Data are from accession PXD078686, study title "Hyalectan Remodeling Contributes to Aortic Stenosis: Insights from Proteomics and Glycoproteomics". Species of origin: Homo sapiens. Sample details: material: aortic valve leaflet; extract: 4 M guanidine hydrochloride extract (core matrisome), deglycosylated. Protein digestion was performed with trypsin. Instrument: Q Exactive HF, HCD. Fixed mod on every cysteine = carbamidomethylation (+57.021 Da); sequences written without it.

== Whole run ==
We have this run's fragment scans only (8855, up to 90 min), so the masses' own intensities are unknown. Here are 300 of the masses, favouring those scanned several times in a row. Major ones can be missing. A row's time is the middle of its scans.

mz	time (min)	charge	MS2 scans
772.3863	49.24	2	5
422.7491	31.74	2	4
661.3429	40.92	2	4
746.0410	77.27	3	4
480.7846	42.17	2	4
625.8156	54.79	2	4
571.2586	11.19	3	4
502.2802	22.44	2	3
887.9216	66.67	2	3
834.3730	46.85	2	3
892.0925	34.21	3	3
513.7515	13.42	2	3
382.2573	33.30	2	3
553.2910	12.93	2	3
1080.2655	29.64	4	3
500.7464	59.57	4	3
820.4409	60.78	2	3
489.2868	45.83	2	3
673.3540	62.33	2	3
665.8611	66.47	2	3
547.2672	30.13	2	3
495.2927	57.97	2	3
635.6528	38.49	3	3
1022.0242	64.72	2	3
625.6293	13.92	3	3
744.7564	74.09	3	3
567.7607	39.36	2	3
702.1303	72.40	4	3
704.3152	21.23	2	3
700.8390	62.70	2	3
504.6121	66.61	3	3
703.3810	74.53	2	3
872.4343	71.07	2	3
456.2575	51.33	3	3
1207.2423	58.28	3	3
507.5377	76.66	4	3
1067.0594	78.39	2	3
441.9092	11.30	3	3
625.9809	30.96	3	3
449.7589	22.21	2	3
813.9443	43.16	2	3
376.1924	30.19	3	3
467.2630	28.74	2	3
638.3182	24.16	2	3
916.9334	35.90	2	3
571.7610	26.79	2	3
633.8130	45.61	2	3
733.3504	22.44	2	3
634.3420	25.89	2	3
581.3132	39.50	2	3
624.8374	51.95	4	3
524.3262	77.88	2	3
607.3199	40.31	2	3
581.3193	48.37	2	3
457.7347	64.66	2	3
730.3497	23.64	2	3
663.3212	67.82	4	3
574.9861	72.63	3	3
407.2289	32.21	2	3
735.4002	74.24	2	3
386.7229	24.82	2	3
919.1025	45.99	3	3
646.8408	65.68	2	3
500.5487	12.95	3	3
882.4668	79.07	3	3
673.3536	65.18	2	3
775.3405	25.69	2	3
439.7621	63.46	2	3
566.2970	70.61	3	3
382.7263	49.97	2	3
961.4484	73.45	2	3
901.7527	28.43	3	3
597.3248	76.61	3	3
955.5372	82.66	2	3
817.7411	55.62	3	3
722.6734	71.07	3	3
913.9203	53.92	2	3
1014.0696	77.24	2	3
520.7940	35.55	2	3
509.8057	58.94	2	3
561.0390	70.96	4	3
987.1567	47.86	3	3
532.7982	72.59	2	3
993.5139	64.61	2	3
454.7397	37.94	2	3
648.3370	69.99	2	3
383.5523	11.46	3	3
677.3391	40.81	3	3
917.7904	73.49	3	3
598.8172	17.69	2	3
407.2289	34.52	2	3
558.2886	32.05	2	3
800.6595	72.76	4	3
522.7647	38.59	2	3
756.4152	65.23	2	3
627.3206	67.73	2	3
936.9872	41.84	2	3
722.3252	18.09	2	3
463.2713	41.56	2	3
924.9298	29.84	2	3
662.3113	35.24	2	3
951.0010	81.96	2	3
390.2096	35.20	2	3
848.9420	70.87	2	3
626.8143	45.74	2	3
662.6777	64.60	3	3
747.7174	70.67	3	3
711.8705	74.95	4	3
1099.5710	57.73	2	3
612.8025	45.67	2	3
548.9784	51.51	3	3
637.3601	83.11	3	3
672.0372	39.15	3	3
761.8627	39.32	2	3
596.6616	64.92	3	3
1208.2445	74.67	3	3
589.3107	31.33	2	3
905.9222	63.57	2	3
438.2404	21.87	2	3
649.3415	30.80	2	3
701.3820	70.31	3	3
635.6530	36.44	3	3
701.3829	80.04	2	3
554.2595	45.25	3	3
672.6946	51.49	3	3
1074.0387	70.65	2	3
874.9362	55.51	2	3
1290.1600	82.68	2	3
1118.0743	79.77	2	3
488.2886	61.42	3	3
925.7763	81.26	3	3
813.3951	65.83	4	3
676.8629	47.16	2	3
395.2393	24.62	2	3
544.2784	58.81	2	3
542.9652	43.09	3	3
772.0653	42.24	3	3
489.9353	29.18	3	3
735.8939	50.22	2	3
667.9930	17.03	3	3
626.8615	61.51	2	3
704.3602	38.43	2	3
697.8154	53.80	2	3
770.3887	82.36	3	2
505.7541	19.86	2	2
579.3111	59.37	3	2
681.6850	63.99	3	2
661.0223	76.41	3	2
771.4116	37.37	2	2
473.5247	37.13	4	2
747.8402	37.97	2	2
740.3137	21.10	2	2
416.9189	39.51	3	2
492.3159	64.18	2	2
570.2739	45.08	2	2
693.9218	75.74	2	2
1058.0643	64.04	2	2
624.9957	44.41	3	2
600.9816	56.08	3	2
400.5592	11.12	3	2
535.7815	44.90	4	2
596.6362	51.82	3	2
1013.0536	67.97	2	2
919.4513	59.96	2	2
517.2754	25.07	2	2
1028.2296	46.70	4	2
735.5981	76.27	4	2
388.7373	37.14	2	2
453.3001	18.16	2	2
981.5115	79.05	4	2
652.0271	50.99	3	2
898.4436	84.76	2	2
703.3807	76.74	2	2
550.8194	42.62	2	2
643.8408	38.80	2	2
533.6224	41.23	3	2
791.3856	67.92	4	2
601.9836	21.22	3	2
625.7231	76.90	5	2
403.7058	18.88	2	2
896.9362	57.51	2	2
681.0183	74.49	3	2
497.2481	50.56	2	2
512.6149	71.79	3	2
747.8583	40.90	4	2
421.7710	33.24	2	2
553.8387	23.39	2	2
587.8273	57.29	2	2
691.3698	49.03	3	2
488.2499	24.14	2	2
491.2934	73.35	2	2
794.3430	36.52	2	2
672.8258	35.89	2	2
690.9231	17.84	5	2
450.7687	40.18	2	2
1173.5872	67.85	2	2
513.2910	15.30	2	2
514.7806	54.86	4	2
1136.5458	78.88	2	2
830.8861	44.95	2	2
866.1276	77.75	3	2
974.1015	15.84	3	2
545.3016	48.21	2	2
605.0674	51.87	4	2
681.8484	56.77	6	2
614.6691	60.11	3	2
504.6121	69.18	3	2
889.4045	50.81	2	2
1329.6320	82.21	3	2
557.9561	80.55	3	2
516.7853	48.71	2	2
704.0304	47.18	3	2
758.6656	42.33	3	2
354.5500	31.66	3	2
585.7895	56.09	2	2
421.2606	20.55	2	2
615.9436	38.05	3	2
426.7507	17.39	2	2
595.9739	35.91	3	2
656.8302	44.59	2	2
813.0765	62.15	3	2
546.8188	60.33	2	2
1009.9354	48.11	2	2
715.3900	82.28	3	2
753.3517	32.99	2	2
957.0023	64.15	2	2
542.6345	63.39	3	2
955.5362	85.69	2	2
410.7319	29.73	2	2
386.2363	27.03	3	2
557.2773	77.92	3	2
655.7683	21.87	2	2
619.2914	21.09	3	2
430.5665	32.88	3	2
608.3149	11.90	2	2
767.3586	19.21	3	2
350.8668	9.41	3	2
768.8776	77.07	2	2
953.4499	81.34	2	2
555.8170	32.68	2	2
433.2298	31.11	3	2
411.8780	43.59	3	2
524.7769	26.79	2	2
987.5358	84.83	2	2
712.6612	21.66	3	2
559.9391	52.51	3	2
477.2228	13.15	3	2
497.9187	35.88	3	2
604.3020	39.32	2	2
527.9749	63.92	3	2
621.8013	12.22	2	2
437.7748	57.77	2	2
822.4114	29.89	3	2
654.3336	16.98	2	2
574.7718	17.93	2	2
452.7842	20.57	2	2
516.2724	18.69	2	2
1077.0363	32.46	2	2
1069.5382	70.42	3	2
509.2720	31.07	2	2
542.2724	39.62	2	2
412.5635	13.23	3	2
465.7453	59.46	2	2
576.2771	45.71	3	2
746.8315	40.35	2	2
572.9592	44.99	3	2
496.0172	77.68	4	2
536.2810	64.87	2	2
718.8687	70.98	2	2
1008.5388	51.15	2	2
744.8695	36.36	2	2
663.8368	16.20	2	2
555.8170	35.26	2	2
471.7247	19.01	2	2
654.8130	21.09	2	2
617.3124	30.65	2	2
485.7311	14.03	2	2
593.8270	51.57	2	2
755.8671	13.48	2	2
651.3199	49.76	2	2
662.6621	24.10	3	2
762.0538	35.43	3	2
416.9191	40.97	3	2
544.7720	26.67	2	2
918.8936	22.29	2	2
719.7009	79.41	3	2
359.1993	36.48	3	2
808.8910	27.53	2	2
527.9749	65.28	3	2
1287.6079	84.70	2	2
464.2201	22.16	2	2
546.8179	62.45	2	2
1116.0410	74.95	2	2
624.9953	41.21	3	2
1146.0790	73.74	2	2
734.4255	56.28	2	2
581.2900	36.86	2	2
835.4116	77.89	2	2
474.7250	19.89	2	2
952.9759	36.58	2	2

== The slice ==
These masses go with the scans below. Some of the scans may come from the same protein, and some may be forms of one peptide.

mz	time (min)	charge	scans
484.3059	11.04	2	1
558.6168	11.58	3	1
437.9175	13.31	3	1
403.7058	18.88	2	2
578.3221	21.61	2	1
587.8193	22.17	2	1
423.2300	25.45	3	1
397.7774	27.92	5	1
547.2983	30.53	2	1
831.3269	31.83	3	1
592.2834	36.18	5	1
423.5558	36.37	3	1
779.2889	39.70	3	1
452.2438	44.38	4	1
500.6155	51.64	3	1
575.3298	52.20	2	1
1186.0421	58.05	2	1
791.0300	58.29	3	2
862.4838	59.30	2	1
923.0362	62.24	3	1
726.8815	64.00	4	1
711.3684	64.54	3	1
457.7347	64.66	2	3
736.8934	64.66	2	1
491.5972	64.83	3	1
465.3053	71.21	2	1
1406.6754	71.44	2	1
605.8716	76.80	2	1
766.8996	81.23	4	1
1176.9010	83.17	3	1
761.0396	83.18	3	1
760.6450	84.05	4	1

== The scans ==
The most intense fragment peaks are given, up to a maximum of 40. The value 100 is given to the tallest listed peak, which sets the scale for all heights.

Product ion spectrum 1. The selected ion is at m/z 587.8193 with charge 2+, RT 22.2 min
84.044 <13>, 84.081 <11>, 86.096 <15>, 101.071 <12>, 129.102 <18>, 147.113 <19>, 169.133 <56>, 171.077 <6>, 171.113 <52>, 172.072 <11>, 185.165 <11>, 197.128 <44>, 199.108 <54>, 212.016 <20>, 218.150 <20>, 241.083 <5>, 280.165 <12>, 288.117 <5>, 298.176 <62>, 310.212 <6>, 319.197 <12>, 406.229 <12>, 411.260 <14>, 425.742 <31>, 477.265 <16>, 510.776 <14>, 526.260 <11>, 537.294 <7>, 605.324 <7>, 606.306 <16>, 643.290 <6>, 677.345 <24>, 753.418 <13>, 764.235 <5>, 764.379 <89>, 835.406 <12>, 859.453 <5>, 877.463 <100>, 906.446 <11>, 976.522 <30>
Fragment annotation:
mz,ion
147.113,y1+
218.150,y2+
319.197,y3+
406.229,y4+
477.265,y5+
606.306,y6+
677.345,y7+
764.379,y8+
877.463,y9+
976.522,y10+
537.294,y11++
199.108,b2+
298.176,b3+
411.260,b4+
129.102,y1-H2O+
859.453,y9-H2O+
280.165,b3-H2O+
171.113,a2+
169.133,int. PV-CO
197.128,int. PV
288.117,int. SAE
310.212,int. PVL
84.044,Imm-E-H2O
84.081,Imm-K-NH3
86.096,Imm-L/I
ID: TPVLSAEASTAK
Match probability: 99%

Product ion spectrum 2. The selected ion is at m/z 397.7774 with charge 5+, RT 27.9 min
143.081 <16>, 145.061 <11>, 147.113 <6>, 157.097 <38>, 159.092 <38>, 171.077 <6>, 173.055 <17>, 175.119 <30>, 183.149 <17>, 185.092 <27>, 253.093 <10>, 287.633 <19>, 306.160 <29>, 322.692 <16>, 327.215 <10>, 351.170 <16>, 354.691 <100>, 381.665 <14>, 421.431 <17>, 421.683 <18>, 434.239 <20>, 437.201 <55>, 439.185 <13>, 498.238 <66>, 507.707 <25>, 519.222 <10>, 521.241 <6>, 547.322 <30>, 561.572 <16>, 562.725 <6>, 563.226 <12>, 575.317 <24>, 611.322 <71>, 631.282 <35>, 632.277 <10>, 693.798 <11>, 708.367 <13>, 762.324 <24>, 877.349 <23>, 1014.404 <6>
Fragment annotation:
mz,ion
175.119,y1+
306.160,y2+
437.201,y3+
287.633,y4++
631.282,y5+
762.324,y6+
381.665,y6++
877.349,y7+
1014.404,y8+
507.707,y8++
562.725,y9-H2O++
563.226,y9-NH3++
159.092,Imm-W
ID: IGDQWDKQHDMGHMMR
Match probability: 99%

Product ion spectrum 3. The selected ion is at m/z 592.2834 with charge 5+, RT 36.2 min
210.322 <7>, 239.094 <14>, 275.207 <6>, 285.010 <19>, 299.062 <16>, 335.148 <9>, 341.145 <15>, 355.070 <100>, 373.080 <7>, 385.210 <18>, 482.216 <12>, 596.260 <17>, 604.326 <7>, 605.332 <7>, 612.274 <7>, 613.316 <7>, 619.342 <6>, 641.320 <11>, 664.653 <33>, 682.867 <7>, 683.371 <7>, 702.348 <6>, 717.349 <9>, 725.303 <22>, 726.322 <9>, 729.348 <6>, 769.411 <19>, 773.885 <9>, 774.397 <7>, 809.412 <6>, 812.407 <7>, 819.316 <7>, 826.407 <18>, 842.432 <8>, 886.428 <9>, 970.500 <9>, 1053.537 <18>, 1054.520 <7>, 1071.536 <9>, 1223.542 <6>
Fragment annotation:
mz,ion
335.148,y2+
482.216,y3+
596.260,y4+
725.303,y5+
641.320,b5+
769.411,b6+
385.210,b6++
613.316,a5+
341.145,int. PGAD
ID: SRYPHKPEIN(deam)STTHPGADLQENFCR as its M+2 isotope
Match probability: 55%
Other possibilities: SRYPHKPEINSTTHPGADLQENFCR as its M+3 isotope (20%); SRYPHKPEINSTTHPGADLQ(deam)ENFCR as its M+2 isotope (15%)
The extra dalton could be deamidation or an isotope peak.

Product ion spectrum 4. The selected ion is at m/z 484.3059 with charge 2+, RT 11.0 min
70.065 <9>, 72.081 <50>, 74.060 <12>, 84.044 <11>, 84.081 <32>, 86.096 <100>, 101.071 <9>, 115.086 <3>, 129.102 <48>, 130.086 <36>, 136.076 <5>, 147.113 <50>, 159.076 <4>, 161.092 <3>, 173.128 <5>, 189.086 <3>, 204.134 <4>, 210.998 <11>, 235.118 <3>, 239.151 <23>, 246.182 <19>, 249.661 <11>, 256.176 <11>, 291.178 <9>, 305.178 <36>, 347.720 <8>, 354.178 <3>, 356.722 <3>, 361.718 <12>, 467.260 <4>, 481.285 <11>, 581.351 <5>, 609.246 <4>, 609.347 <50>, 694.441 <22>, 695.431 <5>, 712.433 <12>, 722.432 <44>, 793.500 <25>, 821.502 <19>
Fragment annotation:
mz,ion
147.113,y1+
246.182,y2+
712.433,y6+
356.722,y6++
256.176,b2+
481.285,b4+
609.347,b5+
305.178,b5++
722.432,b6+
361.718,b6++
821.502,b7+
129.102,y1-H2O+
130.086,y1-NH3+
239.151,b2-NH3+
581.351,a5+
694.441,a6+
793.500,a7+
354.178,int. PQQ
467.260,int. PQQL
70.065,Imm-P
72.081,Imm-V
84.044,Imm-Q-NH3
84.081,Imm-K-NH3
86.096,Imm-L/I
101.071,Imm-Q
ID: VRPQQLVK
Match probability: 99%

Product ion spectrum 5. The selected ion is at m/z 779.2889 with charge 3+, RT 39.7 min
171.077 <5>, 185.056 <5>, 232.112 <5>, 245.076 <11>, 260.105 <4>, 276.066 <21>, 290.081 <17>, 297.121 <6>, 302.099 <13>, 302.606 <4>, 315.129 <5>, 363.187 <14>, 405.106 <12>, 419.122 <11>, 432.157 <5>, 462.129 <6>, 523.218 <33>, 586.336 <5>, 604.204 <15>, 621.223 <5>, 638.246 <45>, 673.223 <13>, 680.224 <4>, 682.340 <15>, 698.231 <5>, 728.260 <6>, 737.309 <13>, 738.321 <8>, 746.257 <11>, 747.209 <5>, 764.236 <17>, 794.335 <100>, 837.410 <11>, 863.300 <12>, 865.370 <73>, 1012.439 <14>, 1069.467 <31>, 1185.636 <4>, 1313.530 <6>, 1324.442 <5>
Fragment annotation:
mz,ion
363.187,y3+
523.218,y4+
638.246,y5+
737.309,y6+
794.335,y7+
865.370,y8+
1012.439,y9+
1069.467,y10+
1313.530,y12+
290.081,b2+
419.122,b3+
604.204,b5+
764.236,b6+
863.300,b7+
621.223,y5-NH3+
747.209,b6-NH3+
232.112,int. CV-CO
245.076,int. DE
260.105,int. CV
276.066,int. CD
297.121,int. EGQ-H2O
302.099,int. DEG
315.129,int. EGQ
405.106,int. CDE
432.157,int. GVDC
462.129,int. CDEG
ID: CEEGQCVCDEGFAGVDCSEK
Match probability: 99%

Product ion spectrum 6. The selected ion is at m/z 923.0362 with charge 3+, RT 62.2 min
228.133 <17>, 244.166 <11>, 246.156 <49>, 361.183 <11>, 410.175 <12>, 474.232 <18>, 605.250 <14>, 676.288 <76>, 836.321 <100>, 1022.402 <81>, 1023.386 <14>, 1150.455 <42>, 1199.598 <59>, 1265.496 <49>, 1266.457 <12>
Fragment annotation:
mz,ion
246.156,y2+
361.183,y3+
605.250,y5+
676.288,y6+
836.321,y7+
1022.402,y8+
1150.455,y10+
1265.496,y11+
228.133,b2+
ID: LNMQTGATEDDYYDGAWCAEDDAR
Match probability: 90%

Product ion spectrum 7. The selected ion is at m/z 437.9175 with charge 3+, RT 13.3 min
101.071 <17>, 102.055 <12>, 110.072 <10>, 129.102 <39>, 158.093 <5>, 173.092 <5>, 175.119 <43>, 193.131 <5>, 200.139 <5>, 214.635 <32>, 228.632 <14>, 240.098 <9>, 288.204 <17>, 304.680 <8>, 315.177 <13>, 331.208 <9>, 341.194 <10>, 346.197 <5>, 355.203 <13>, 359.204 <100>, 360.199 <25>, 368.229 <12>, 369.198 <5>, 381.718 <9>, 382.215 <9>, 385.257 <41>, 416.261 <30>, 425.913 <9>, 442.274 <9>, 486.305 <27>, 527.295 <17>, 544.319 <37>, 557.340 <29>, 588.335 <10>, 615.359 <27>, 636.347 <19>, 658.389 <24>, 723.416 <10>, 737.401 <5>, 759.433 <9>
Fragment annotation:
mz,ion
175.119,y1+
288.204,y2+
385.257,y3+
193.131,y3++
486.305,y4+
557.340,y5+
658.389,y6+
759.433,y7+
359.204,b3+
228.632,b4++
158.093,y1-NH3+
368.229,y3-NH3+
341.194,b3-H2O+
636.347,b6-H2O+
737.401,b7-H2O+
369.198,b7-H2O++
331.208,a3+
173.092,int. TA
ID: RTTPPTTATPIR
Match probability: 99%

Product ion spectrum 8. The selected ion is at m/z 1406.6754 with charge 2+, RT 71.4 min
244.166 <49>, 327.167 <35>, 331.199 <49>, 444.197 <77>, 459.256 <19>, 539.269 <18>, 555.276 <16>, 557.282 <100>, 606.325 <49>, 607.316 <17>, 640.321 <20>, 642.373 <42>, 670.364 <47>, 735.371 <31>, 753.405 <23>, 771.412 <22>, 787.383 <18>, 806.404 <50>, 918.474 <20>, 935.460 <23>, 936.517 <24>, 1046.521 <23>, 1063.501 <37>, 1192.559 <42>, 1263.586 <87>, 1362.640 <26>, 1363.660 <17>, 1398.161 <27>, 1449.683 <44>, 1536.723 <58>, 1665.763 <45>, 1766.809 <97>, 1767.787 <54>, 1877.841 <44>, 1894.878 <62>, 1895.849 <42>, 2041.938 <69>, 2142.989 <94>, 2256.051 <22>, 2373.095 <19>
Fragment annotation:
mz,ion
244.166,y2+
331.199,y3+
459.256,y4+
606.325,y5+
735.371,y6+
806.404,y7+
935.460,y8+
1063.501,y9+
1192.559,y10+
1263.586,y11+
1362.640,y12+
1449.683,y13+
1536.723,y14+
1665.763,y15+
1766.809,y16+
1894.878,y17+
2041.938,y18+
2142.989,y19+
2256.051,y20+
555.276,b5+
1877.841,y17-NH3+
327.167,int. PTQ
ID: LPTQN(deam)ITFQTESSVAEQEAEFQSPK as its M+2 isotope
Match probability: 75%
Other possibilities: LPTQ(deam)NITFQTESSVAEQEAEFQSPK as its M+2 isotope (15%)

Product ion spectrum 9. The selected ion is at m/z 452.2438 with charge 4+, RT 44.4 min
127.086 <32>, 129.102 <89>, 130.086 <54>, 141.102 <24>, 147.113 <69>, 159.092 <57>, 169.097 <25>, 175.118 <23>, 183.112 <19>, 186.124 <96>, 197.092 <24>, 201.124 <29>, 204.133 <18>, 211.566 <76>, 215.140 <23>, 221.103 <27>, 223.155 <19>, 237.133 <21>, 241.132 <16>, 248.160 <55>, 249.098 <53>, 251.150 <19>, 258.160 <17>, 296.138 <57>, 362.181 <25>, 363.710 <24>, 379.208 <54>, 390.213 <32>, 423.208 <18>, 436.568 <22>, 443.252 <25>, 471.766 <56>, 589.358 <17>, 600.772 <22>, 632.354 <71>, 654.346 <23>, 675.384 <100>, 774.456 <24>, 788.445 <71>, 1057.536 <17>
Fragment annotation:
mz,ion
147.113,y1+
632.354,y5+
788.445,y7+
443.252,y8++
471.766,y9++
654.346,y12++
436.568,y12+++
129.102,y1-H2O+
130.086,y1-NH3+
197.092,b2-NH3+
186.124,a2+
159.092,Imm-W
ID: NVWVHLDGPGVTRPMK
Match probability: 90%

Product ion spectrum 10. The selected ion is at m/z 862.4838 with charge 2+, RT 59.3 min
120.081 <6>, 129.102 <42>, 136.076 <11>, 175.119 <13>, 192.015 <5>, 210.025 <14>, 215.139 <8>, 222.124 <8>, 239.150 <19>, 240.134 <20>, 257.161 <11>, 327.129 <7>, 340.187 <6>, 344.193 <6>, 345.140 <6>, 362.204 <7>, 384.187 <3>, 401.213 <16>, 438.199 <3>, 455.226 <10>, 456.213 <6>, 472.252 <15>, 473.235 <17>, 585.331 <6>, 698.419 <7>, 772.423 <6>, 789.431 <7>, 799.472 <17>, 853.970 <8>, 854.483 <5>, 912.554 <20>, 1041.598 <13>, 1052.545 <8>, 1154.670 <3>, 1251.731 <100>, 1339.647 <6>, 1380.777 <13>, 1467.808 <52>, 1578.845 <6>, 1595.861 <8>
Fragment annotation:
mz,ion
175.119,y1+
401.213,y3+
472.252,y4+
585.331,y5+
698.419,y6+
799.472,y7+
912.554,y8+
1041.598,y9+
1154.670,y10+
1251.731,y11+
1380.777,y12+
1467.808,y13+
1595.861,y14+
257.161,b2+
344.193,b3+
473.235,b4+
384.187,y3-NH3+
1578.845,y14-NH3+
789.431,y14-H2O++
239.150,b2-H2O+
240.134,b2-NH3+
455.226,b4-H2O+
456.213,b4-NH3+
853.970,precursor-NH3++
215.139,int. IT
327.129,int. QSE-H2O
340.187,int. EPL
345.140,int. QSE
ID: KQSEPLEITLLAPER
Match probability: 99%

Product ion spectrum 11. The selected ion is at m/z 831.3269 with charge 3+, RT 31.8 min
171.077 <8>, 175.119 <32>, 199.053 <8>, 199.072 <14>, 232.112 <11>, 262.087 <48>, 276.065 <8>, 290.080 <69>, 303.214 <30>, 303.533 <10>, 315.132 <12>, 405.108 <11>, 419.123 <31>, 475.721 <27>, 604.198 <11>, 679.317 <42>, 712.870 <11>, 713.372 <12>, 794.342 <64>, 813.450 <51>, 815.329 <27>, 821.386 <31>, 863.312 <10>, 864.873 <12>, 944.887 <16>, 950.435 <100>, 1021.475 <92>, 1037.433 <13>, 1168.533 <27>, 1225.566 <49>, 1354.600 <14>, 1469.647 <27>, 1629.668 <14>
Relative to scan 5, the neutral mass is about 156.11 Da heavier. Recurring here: scan 5's b2+, b3+, b5+ and b7+. Shifted by that mass: that scan's y4+ to 679.317 (y5+ here), y5+ to 794.342 (y6+ here), y7+ to 950.435 (y8+ here), y8+ to 1021.475 (y9+ here), y9+ to 1168.533 (y10+ here).
Fragment annotation:
mz,ion
175.119,y1+
303.214,y2+
679.317,y5+
794.342,y6+
950.435,y8+
475.721,y8++
1021.475,y9+
1168.533,y10+
1225.566,y11+
1354.600,y12+
1469.647,y13+
1629.668,y14+
815.329,y14++
864.873,y15++
944.887,y16++
1037.433,y18++
290.080,b2+
419.123,b3+
604.198,b5+
863.312,b7+
262.087,a2+
276.065,int. CD
315.132,int. EGQ
405.108,int. CDE
ID: CEEGQCVCDEGFAGVDCSEKR
Match probability: 99%

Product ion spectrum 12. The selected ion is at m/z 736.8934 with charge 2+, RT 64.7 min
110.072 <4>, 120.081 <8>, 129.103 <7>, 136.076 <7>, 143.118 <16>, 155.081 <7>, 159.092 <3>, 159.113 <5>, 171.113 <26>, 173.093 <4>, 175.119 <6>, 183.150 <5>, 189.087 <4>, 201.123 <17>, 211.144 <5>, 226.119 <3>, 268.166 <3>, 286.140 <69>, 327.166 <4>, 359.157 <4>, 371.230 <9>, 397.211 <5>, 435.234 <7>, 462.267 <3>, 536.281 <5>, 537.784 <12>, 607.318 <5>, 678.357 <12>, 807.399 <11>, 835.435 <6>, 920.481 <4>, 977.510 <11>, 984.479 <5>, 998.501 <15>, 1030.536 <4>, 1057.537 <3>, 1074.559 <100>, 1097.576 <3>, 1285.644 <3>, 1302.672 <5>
Fragment annotation:
mz,ion
175.119,y1+
435.234,y3+
536.281,y4+
607.318,y5+
678.357,y6+
807.399,y7+
920.481,y8+
977.510,y9+
1074.559,y10+
537.784,y10++
1302.672,y12+
171.113,b2+
286.140,b3+
1057.537,y10-NH3+
1285.644,y12-NH3+
143.118,a2+
155.081,int. PG
173.093,int. AT
183.150,int. IP-CO
211.144,int. IP
268.166,int. IPG
397.211,int. PGLE
136.076,Imm-Y
ID: AVDIPGLEAATPYR
Match probability: 99%

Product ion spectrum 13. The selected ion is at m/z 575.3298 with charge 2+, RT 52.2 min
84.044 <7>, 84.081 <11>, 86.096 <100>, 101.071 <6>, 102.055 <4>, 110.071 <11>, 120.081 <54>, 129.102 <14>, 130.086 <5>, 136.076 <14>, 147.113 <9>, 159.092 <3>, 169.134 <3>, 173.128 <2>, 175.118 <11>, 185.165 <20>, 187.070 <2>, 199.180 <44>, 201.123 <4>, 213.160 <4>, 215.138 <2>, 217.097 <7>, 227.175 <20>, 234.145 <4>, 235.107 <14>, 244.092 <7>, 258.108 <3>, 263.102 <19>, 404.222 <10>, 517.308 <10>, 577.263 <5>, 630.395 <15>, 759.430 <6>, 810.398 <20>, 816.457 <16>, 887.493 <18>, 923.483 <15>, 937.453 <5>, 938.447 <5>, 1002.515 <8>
Fragment annotation:
mz,ion
147.113,y1+
234.145,y2+
810.398,y7+
923.483,y8+
227.175,b2+
129.102,y1-H2O+
130.086,y1-NH3+
199.180,a2+
173.128,int. IS-CO
201.123,int. IS
244.092,int. NE
84.044,Imm-E-H2O
84.081,Imm-K-NH3
86.096,Imm-L/I
102.055,Imm-E
136.076,Imm-Y
ID: LLLGYNEISK
Match probability: 90%
Likely co-fragmented peptide: FDAGELITQR (2+), giving y1+ 175.118, b2+ 263.102, y3+ 404.222, y4+ 517.308, y5+ 630.395, y6+ 759.430, y7+ 816.457, y8+ 887.493, y9+ 1002.515

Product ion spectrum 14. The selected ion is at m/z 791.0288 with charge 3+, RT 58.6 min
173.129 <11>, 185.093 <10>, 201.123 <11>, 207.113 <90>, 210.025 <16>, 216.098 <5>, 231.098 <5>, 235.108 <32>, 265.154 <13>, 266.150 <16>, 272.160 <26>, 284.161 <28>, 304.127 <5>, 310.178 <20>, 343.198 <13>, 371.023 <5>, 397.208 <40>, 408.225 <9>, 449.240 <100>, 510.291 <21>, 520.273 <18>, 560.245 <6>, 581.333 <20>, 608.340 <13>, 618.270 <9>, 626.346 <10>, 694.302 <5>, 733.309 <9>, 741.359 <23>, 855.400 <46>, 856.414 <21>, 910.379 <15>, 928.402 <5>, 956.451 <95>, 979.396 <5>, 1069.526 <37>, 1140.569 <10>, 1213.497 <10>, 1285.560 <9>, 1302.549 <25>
Fragment annotation:
mz,ion
310.178,y2+
397.208,y3+
510.291,y4+
581.333,y5+
741.359,y6+
855.400,y7+
956.451,y8+
1069.526,y9+
1140.569,y10+
235.108,b2+
928.402,b8+
1302.549,b12+
304.127,b3-H2O+
1213.497,b11-H2O+
207.113,a2+
173.129,int. LS-CO
201.123,int. LS
216.098,int. TN
272.160,int. SAI
ID: SFSTFDKDTDSAITNCALSYK
Match probability: 99%

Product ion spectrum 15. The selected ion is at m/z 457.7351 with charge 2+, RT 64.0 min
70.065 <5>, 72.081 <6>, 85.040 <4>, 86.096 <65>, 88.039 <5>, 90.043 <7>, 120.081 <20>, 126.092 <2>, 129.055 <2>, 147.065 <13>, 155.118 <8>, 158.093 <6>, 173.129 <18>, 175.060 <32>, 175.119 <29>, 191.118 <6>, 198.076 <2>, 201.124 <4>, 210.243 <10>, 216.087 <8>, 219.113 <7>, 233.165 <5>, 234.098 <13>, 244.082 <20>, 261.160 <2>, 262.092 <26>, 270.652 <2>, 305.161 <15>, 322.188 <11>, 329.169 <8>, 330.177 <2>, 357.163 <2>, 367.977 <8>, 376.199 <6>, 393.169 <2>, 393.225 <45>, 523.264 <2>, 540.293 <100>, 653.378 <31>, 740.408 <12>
Fragment annotation:
mz,ion
175.119,y1+
540.293,y4+
270.652,y4++
653.378,y5+
740.408,y6+
158.093,y1-NH3+
523.264,y4-NH3+
173.129,int. SI-CO
201.124,int. SI
86.096,Imm-L/I
88.039,Imm-D
ID: SSSILDHR
Match probability: 90%

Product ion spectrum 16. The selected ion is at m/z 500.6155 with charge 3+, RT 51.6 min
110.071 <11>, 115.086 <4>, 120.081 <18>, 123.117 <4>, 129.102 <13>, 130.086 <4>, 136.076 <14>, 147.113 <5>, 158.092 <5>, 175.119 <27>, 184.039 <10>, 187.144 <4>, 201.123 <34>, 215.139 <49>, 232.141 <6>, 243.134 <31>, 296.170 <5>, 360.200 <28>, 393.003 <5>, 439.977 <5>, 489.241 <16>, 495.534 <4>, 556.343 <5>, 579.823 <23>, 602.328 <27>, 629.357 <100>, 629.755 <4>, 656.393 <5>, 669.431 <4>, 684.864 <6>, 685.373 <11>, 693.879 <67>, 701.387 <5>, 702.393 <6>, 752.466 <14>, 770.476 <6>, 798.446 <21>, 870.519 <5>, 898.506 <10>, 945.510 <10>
Fragment annotation:
mz,ion
175.119,y1+
360.200,y3+
489.241,y4+
602.328,y5+
701.387,y6+
798.446,y7+
945.510,y8+
579.823,y10++
629.357,y11++
693.879,y12++
243.134,b2+
702.393,b6+
898.506,b8+
158.092,y1-NH3+
685.373,b6-NH3+
215.139,a2+
870.519,a8+
120.081,Imm-F
ID: IEVGRFPVLEGQR
Match probability: 99%

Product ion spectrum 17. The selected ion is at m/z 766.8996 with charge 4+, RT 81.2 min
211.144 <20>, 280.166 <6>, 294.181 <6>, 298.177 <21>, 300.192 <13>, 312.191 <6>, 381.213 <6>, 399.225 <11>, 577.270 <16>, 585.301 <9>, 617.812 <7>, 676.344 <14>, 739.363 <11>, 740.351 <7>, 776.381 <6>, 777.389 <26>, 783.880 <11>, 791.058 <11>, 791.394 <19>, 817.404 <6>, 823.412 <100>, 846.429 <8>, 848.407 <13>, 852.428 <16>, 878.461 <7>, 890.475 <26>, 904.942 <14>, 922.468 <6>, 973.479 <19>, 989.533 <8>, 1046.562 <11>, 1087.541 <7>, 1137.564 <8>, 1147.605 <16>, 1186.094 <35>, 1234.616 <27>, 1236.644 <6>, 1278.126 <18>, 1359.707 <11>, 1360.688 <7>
Fragment annotation:
mz,ion
577.270,y4+
676.344,y5+
777.389,y6+
890.475,y7+
989.533,y8+
1046.562,y9+
1147.605,y10+
783.880,y14++
848.407,y15++
904.942,y16++
973.479,y17++
1137.564,y20++
1186.094,y21++
791.058,y21+++
1234.616,y22++
823.412,y22+++
1278.126,y23++
852.428,y23+++
922.468,y25+++
300.192,b3+
739.363,y13-H2O++
211.144,int. PL
280.166,int. VTP-H2O
294.181,int. TPL-H2O
298.177,int. VTP
312.191,int. TPL
399.225,int. TPLS
791.394,y21+++ iso1
ID: VVTPLSPPTNLHLEANPDTGVLTVSWER, carrying a sodium ion in place of a proton (+21.982 Da) at an undetermined site
Match probability: 90%

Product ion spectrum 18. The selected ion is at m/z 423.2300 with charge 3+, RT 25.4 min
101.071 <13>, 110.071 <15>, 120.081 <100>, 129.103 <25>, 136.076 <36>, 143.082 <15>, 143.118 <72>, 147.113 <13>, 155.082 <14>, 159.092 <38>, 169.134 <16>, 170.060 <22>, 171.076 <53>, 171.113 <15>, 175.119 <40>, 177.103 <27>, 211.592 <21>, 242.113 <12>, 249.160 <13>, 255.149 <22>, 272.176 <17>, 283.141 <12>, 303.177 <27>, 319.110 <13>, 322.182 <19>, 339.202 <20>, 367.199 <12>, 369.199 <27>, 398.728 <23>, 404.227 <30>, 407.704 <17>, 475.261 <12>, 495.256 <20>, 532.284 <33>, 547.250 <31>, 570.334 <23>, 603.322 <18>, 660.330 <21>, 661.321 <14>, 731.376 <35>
Fragment annotation:
mz,ion
175.119,y1+
272.176,y2+
398.728,b8++
255.149,y2-NH3+
404.227,y8-NH3++
ID: KAPM(ox)APALEAPR
Match probability: 50%

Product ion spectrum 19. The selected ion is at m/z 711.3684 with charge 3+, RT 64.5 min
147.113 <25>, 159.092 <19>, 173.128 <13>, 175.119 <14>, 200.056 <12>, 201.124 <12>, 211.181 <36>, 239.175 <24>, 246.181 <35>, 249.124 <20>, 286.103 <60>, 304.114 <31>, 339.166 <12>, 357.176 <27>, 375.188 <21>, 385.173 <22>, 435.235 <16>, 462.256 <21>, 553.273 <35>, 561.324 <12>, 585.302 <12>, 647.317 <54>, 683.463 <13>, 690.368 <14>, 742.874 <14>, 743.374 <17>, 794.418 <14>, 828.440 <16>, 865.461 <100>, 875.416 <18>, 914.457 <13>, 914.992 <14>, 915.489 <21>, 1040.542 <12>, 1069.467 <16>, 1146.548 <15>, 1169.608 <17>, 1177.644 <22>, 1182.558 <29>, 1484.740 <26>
Fragment annotation:
mz,ion
147.113,y1+
246.181,y2+
462.256,y4+
561.324,y5+
690.368,y6+
1177.644,y10+
865.461,y15++
914.992,y16++
304.114,b3+
286.103,b3-H2O+
385.173,b4-H2O+
357.176,int. DLQ
553.273,int. PSPRD
915.489,y16++ iso1
ID: SDTVPSPRDLQFVEVTDVK
Match probability: 90%

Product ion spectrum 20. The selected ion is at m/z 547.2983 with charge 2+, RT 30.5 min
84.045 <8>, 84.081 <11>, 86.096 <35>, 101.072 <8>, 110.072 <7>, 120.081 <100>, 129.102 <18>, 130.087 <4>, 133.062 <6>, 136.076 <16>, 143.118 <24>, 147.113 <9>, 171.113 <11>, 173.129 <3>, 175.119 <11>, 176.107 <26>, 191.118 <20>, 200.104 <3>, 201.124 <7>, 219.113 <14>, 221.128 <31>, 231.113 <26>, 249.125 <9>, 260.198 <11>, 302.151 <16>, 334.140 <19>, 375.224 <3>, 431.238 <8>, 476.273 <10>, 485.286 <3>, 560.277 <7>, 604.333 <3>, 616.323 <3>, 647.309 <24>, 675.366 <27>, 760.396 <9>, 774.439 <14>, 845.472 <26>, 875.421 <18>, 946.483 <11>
Fragment annotation:
mz,ion
147.113,y1+
260.198,y2+
375.224,y3+
476.273,y4+
604.333,y5+
675.366,y6+
774.439,y7+
845.472,y8+
249.125,b2+
129.102,y1-H2O+
130.087,y1-NH3+
231.113,b2-H2O+
302.151,b3-H2O+
221.128,a2+
143.118,int. AV-CO
171.113,int. AV
200.104,int. AQ
84.045,Imm-Q-NH3
84.081,Imm-K-NH3
86.096,Imm-L/I
101.072,Imm-Q
120.081,Imm-F
ID: FTAVAQTDLK
Match probability: 99%
Likely co-fragmented peptide: FADLSEAANR (2+), giving y1+ 175.119, b2+ 219.113, b3+ 334.140, y4+ 431.238, y5+ 560.277, y6+ 647.309, y7+ 760.396, y8+ 875.421

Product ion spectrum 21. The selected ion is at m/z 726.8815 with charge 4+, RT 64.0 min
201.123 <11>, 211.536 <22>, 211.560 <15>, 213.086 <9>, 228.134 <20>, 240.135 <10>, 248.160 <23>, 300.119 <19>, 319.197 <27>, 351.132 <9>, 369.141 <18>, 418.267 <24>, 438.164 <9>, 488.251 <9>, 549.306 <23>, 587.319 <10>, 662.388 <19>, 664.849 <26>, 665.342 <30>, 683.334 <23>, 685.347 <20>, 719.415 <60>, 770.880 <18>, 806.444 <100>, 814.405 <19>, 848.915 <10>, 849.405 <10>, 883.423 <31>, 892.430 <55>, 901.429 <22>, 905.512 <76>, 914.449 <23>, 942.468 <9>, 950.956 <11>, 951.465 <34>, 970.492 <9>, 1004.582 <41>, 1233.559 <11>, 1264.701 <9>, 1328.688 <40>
Fragment annotation:
mz,ion
248.160,y2+
319.197,y3+
418.267,y4+
549.306,y5+
662.388,y6+
719.415,y7+
806.444,y8+
905.512,y9+
1004.582,y10+
1328.688,b12+
664.849,b12++
770.880,b14++
814.405,b15++
901.429,b17++
201.123,y4-NH3++
240.135,b2-H2O+
848.915,b16-H2O++
849.405,b16-NH3++
892.430,b17-H2O++
213.086,int. PD
228.134,int. IN
300.119,int. PDS
ID: EKTGPM(ox)KEINLAPDSSSVVVSGLMVATK
Match probability: 90%

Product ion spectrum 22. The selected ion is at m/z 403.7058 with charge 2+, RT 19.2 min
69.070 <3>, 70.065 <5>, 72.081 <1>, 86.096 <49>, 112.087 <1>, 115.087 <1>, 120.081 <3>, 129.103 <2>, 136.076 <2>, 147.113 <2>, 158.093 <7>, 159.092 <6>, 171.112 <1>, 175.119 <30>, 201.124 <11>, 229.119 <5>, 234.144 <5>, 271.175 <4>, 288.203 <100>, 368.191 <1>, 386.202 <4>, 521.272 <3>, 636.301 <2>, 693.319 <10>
Fragment annotation:
mz,ion
147.113,y1+
234.144,y2+
521.272,y4+
636.301,y5+
693.319,y6+
171.112,b2+
129.103,y1-H2O+
86.096,Imm-L/I
159.092,Imm-W
ID: IGDTWSK
Match probability: 99%

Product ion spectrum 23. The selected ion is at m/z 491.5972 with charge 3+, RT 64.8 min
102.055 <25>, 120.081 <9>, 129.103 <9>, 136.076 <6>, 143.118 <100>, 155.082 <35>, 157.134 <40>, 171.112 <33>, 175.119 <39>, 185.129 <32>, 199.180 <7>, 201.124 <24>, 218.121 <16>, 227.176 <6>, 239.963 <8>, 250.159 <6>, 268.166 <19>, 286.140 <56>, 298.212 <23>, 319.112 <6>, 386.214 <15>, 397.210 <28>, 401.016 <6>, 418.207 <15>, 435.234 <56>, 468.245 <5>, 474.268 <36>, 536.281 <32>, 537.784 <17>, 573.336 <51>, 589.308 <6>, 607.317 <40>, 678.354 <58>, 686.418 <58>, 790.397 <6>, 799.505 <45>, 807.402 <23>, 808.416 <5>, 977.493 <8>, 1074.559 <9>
Same neutral mass as scan 12, in a different charge state and at about the same time. Shared peaks include that scan's y3+, y4+, y5+, y6+, y7+, y9+, y10+ and y10++.
Fragment annotation:
mz,ion
175.119,y1+
435.234,y3+
218.121,y3++
536.281,y4+
607.317,y5+
678.354,y6+
807.402,y7+
977.493,y9+
1074.559,y10+
537.784,y10++
171.112,b2+
286.140,b3+
418.207,y3-NH3+
589.308,y5-H2O+
143.118,a2+
155.082,int. PG
268.166,int. IPG
397.210,int. PGLE
468.245,int. PGLEA
102.055,Imm-E
136.076,Imm-Y
ID: AVDIPGLEAATPYR
Match probability: 99%
Likely co-fragmented peptide: ALILVGLER (2+), giving b2+ 185.129, b3+ 298.212, y4+ 474.268, y5+ 573.336, y6+ 686.418, y7+ 799.505

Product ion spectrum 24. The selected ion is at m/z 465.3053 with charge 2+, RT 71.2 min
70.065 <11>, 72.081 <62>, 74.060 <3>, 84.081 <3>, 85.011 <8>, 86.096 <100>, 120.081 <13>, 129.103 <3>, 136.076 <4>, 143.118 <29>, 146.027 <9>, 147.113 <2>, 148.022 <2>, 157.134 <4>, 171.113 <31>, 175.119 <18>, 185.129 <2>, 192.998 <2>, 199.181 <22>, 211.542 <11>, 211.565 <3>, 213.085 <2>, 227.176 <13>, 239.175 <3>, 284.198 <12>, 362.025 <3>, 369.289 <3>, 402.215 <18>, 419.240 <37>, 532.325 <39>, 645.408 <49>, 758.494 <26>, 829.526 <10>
Fragment annotation:
mz,ion
175.119,y1+
419.240,y3+
532.325,y4+
645.408,y5+
758.494,y6+
829.526,y7+
171.113,b2+
284.198,b3+
402.215,y3-NH3+
143.118,a2+
157.134,int. AI-CO
185.129,int. AI
199.181,int. II-CO
227.176,int. II
70.065,Imm-P
72.081,Imm-V
86.096,Imm-L/I
120.081,Imm-F
ID: VAIIIPFR as its M+1 isotope
Match probability: 90%
Other possibilities: KRLLFPR (5%)
More than one sequence is compatible with the scan.

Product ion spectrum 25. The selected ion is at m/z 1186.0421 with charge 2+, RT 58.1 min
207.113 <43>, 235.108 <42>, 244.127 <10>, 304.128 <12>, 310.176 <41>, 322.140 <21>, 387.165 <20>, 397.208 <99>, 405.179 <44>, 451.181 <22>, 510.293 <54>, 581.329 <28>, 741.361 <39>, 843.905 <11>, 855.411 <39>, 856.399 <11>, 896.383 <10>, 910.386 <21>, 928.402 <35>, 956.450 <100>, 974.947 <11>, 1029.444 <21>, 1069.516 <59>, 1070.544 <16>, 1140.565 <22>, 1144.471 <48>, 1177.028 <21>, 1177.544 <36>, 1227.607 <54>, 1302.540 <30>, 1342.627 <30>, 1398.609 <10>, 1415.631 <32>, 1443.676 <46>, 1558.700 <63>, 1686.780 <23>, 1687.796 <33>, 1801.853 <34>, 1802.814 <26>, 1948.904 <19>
The same neutral mass as scan 14, in a different charge state. Recurring here: that scan's y2+, y3+, y4+, y5+, y6+, y7+, y8+ and y10+.
Fragment annotation:
mz,ion
310.176,y2+
397.208,y3+
510.293,y4+
581.329,y5+
741.361,y6+
855.411,y7+
956.450,y8+
1140.565,y10+
1227.607,y11+
1342.627,y12+
1443.676,y13+
1558.700,y14+
1686.780,y15+
843.905,y15++
1948.904,y17+
974.947,y17++
235.108,b2+
322.140,b3+
928.402,b8+
1029.444,b9+
1144.471,b10+
1302.540,b12+
1415.631,b13+
304.128,b3-H2O+
405.179,b4-H2O+
910.386,b8-H2O+
1398.609,b13-NH3+
207.113,a2+
1177.028,precursor-H2O++
1177.544,precursor-NH3++
244.127,int. DK
451.181,int. STFD
1687.796,y15+ iso1
ID: SFSTFDKDTDSAITNCALSYK
Match probability: 99%

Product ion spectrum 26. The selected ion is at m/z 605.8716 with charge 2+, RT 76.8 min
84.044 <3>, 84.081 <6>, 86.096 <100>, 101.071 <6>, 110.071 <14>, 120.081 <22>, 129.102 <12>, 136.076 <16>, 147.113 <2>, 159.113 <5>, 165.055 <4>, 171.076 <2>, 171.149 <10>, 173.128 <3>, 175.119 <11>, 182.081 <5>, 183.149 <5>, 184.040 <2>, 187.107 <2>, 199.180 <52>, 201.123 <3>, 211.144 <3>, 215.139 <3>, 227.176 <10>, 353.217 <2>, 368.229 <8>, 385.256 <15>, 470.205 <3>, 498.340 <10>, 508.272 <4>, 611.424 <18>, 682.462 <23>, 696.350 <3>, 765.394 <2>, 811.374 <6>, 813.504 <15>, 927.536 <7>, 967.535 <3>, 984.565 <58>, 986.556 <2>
Fragment annotation:
mz,ion
175.119,y1+
385.256,y3+
498.340,y4+
611.424,y5+
682.462,y6+
813.504,y7+
984.565,y9+
227.176,b2+
368.229,y3-NH3+
967.535,y9-NH3+
199.180,a2+
183.149,int. LP-CO
211.144,int. LP
86.096,Imm-L/I
ID: LIGNMALLPIR
Match probability: 99%

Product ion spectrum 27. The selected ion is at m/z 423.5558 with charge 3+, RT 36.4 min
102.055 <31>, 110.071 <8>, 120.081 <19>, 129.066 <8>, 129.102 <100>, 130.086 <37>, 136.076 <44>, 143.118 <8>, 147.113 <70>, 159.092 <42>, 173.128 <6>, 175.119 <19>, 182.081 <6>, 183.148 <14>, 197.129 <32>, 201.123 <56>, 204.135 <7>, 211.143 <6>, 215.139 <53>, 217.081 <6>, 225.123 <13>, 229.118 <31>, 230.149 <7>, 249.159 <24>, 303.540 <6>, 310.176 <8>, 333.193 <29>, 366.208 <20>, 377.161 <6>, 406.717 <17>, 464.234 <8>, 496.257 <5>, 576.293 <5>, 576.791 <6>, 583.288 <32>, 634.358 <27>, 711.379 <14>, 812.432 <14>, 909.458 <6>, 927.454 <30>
Fragment annotation:
mz,ion
147.113,y1+
333.193,y2+
496.257,y3+
583.288,y4+
711.379,y5+
812.432,y6+
406.717,y6++
927.454,y7+
464.234,y7++
229.118,b2+
129.102,y1-H2O+
130.086,y1-NH3+
909.458,y7-H2O+
576.293,y9-H2O++
576.791,y9-NH3++
201.123,a2+
217.081,int. DT
230.149,int. TK
102.055,Imm-E
136.076,Imm-Y
159.092,Imm-W
ID: VEIDTKSYWK
Match probability: 99%

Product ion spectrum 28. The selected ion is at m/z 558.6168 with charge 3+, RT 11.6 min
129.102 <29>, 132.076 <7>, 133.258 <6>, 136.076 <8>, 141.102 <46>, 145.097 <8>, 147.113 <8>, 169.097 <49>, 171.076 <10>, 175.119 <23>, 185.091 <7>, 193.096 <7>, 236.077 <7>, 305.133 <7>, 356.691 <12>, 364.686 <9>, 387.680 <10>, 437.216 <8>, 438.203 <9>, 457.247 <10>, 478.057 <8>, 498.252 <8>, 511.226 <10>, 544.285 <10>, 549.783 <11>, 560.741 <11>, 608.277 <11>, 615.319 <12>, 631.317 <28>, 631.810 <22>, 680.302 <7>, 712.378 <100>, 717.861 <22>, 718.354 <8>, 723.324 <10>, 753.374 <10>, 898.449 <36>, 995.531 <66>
Fragment annotation:
mz,ion
175.119,y1+
457.247,y4+
544.285,y5+
615.319,y6+
712.378,y7+
356.691,y7++
995.531,y10+
717.861,y14++
753.374,y15++
169.097,b2+
141.102,a2+
185.091,int. PS
608.277,int. PASSQH
ID: APASSQHPSVPASPQGR
Match probability: 99%

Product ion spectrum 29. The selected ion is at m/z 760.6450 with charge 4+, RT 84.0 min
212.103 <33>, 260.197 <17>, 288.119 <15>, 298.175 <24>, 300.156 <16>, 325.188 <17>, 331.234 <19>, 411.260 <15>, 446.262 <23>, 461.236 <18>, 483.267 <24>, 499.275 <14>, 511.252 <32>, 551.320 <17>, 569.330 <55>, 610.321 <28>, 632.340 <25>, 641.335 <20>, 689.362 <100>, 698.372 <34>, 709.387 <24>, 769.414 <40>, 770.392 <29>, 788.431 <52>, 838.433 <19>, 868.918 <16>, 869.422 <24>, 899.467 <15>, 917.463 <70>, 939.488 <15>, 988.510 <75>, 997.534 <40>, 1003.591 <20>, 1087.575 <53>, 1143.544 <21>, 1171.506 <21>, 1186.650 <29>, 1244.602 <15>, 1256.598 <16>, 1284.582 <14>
Fragment annotation:
mz,ion
260.197,y2+
331.234,y3+
446.262,y4+
632.340,y5+
689.362,y6+
788.431,y7+
988.510,y9+
1087.575,y10+
1186.650,y11+
298.175,b3+
411.260,b4+
569.330,b6+
698.372,b7+
769.414,b8+
1143.544,b12+
1244.602,b13+
899.467,y8-H2O+
551.320,b6-H2O+
838.433,b9-H2O+
212.103,int. PN
288.119,int. SAE
300.156,int. LGE
325.188,int. PNL
511.252,int. PNLGE
610.321,int. PNLGEV
ID: TPVLSAEASTGETPNLGEVVVAEVGWDALK
Match probability: 99%

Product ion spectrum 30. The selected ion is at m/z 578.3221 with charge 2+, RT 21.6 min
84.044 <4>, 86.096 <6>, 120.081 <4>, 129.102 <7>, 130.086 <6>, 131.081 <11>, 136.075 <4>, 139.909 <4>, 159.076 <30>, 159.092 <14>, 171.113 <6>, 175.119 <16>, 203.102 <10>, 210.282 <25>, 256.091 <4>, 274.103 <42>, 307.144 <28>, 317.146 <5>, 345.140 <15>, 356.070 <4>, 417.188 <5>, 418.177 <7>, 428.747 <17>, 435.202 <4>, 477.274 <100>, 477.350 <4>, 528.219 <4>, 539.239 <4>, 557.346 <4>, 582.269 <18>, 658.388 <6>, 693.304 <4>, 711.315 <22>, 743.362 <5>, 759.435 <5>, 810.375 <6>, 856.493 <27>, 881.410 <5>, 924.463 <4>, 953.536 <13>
Compared with scan 7, the neutral mass is about 156.10 Da lighter. Recurring here: that scan's y1+, y5+, y6+ and y7+. Shifted by that mass: that scan's b3+ to 203.102 (b2+ here).
Fragment annotation:
mz,ion
175.119,y1+
557.346,y5+
658.388,y6+
759.435,y7+
856.493,y8+
428.747,y8++
953.536,y9+
477.274,y9++
203.102,b2+
86.096,Imm-L/I
ID: TTPPTTATPIR
Match probability: 99%
Likely co-fragmented peptide: TGDAVEFQCK (2+), giving b2+ 159.076, b3+ 274.103, y2+ 307.144, b4+ 345.140, y3+ 435.202, y4+ 582.269, y5+ 711.315, y6+ 810.375

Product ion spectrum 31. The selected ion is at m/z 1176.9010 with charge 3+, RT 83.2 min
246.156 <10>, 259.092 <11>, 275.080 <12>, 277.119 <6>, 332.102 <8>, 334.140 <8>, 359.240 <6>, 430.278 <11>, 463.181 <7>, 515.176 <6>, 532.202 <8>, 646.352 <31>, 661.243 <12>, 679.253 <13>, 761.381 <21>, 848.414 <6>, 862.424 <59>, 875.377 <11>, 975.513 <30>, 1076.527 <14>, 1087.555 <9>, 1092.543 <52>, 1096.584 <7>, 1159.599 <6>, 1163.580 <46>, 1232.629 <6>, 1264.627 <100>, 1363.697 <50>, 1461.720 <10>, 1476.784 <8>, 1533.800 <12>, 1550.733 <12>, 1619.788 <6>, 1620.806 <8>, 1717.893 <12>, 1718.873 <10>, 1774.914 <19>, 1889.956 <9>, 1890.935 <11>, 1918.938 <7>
Fragment annotation:
mz,ion
246.156,y2+
359.240,y3+
430.278,y4+
646.352,y6+
761.381,y7+
862.424,y8+
975.513,y9+
334.140,b3+
463.181,b4+
679.253,b6+
875.377,b8+
532.202,b5-H2O+
661.243,b6-H2O+
ID: GFEESEPVSGSFTTALDGPSGLVTANITDSEALAR as its M+3 isotope
Match probability: 65%
Other possibilities: GFEESEPVSGSFTTALDGPSGLVTAN(deam)ITDSEALAR as its M+2 isotope (25%)
The extra dalton could be deamidation or an isotope peak.

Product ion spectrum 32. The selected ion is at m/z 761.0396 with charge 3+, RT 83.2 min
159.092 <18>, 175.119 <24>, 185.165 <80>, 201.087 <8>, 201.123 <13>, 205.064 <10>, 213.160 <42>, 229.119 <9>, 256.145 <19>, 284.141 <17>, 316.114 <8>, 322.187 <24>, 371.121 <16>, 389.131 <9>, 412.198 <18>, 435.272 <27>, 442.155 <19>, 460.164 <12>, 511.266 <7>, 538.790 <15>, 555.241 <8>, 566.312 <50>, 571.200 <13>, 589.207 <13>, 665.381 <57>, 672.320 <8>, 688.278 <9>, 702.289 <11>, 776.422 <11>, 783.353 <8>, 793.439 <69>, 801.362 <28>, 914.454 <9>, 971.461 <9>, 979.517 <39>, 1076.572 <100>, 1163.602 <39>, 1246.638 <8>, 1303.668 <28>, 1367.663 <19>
Fragment annotation:
mz,ion
175.119,y1+
322.187,y2+
435.272,y3+
566.312,y4+
665.381,y5+
793.439,y6+
979.517,y7+
1076.572,y8+
538.790,y8++
1163.602,y9+
1367.663,y11+
213.160,b2+
672.320,b7+
801.362,b8+
914.454,b9+
971.461,b10+
1246.638,y10-CH4SO+
1303.668,y11-CH4SO+
783.353,b8-H2O+
185.165,a2+
201.087,int. AE
201.123,int. VE-CO
205.064,int. GM(ox)
229.119,int. VE
256.145,int. PW-CO
284.141,int. PW
316.114,int. DAE
389.131,int. EGSD
412.198,int. PWQ
511.266,int. PWQV
159.092,Imm-W
ID: IVEGSDAEIGM(ox)SPWQVMLFR
Match probability: 99%

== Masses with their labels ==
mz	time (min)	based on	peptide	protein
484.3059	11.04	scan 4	VRPQQLVK	ITIH4
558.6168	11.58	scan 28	APASSQHPSVPASPQGR	FNDC1
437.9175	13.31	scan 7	RTTPPTTATPIR	FN1
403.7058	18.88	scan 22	IGDTWSK	FN1
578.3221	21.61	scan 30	TTPPTTATPIR	FN1
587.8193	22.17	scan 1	TPVLSAEASTAK	TNC
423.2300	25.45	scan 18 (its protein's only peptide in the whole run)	KAPM(ox)APALEAPR (only a guess)	ACAP3, if the peptide is right (rests on one peptide)
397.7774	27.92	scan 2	IGDQWDKQHDMGHMMR	FN1
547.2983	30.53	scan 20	FTAVAQTDLK	SERPINE2
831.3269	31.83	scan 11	CEEGQCVCDEGFAGVDCSEKR	TNC
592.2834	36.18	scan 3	SRYPHKPEIN(deam)STTHPGADLQENFCR as its M+2 isotope (uncertain)	F2
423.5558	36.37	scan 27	VEIDTKSYWK	TTR
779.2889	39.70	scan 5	CEEGQCVCDEGFAGVDCSEK	TNC
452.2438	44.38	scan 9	NVWVHLDGPGVTRPMK	F13A1
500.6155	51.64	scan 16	IEVGRFPVLEGQR	QSOX1
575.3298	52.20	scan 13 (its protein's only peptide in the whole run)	LLLGYNEISK	OMD (rests on one peptide)
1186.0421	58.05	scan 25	SFSTFDKDTDSAITNCALSYK	TNC
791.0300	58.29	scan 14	SFSTFDKDTDSAITNCALSYK	TNC
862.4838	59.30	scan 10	KQSEPLEITLLAPER	TNC
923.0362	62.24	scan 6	LNMQTGATEDDYYDGAWCAEDDAR	AEBP1
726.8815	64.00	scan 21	EKTGPM(ox)KEINLAPDSSSVVVSGLMVATK	FN1
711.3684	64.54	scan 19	SDTVPSPRDLQFVEVTDVK	FN1
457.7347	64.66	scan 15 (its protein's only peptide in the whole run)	SSSILDHR	DUSP12 (rests on one peptide)
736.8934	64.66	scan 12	AVDIPGLEAATPYR	TNC
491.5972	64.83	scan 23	AVDIPGLEAATPYR	TNC
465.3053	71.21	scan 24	VAIIIPFR as its M+1 isotope	-
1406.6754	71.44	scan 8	LPTQN(deam)ITFQTESSVAEQEAEFQSPK as its M+2 isotope (uncertain)	ITIH4
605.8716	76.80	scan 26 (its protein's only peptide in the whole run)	LIGNMALLPIR	ARPC3 (rests on one peptide)
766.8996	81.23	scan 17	VVTPLSPPTNLHLEANPDTGVLTVSWER with a sodium ion in place of a proton (+21.982 Da) (unlocalised)	FN1
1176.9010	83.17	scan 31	GFEESEPVSGSFTTALDGPSGLVTANITDSEALAR as its M+3 isotope (uncertain)	TNC
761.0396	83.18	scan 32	IVEGSDAEIGM(ox)SPWQVMLFR	F2
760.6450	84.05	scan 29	TPVLSAEASTGETPNLGEVVVAEVGWDALK	TNC

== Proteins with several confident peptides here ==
- Scans 1, 5, 10, 11, 12, 14, 23, 25, 29 and 31: 8 peptides of Tenascin (TNC, P24821). These scans cover residues 356-376, 1153-1182, 1401-1414, 1426-1437, 1659-1673, 1784-1818 and 2121-2141 of its 2201 residues.
- Scans 2, 7, 17, 19, 21, 22 and 30: 7 peptides of Fibronectin (FN1, P02751). These scans cover residues 242-248, 480-495, 904-922, 1170-1197, 1851-1878 and 2150-2161 of its 2477 residues.
- Scans 3 and 32: 2 peptides of Prothrombin (F2, P00734). These scans cover residues 134-158 and 364-383 of its 622 residues.
- Scans 4 and 8: 2 peptides of Inter-alpha-trypsin inhibitor heavy chain H4 (ITIH4, Q14624). These scans cover residues 163-170 and 513-537 of its 930 residues.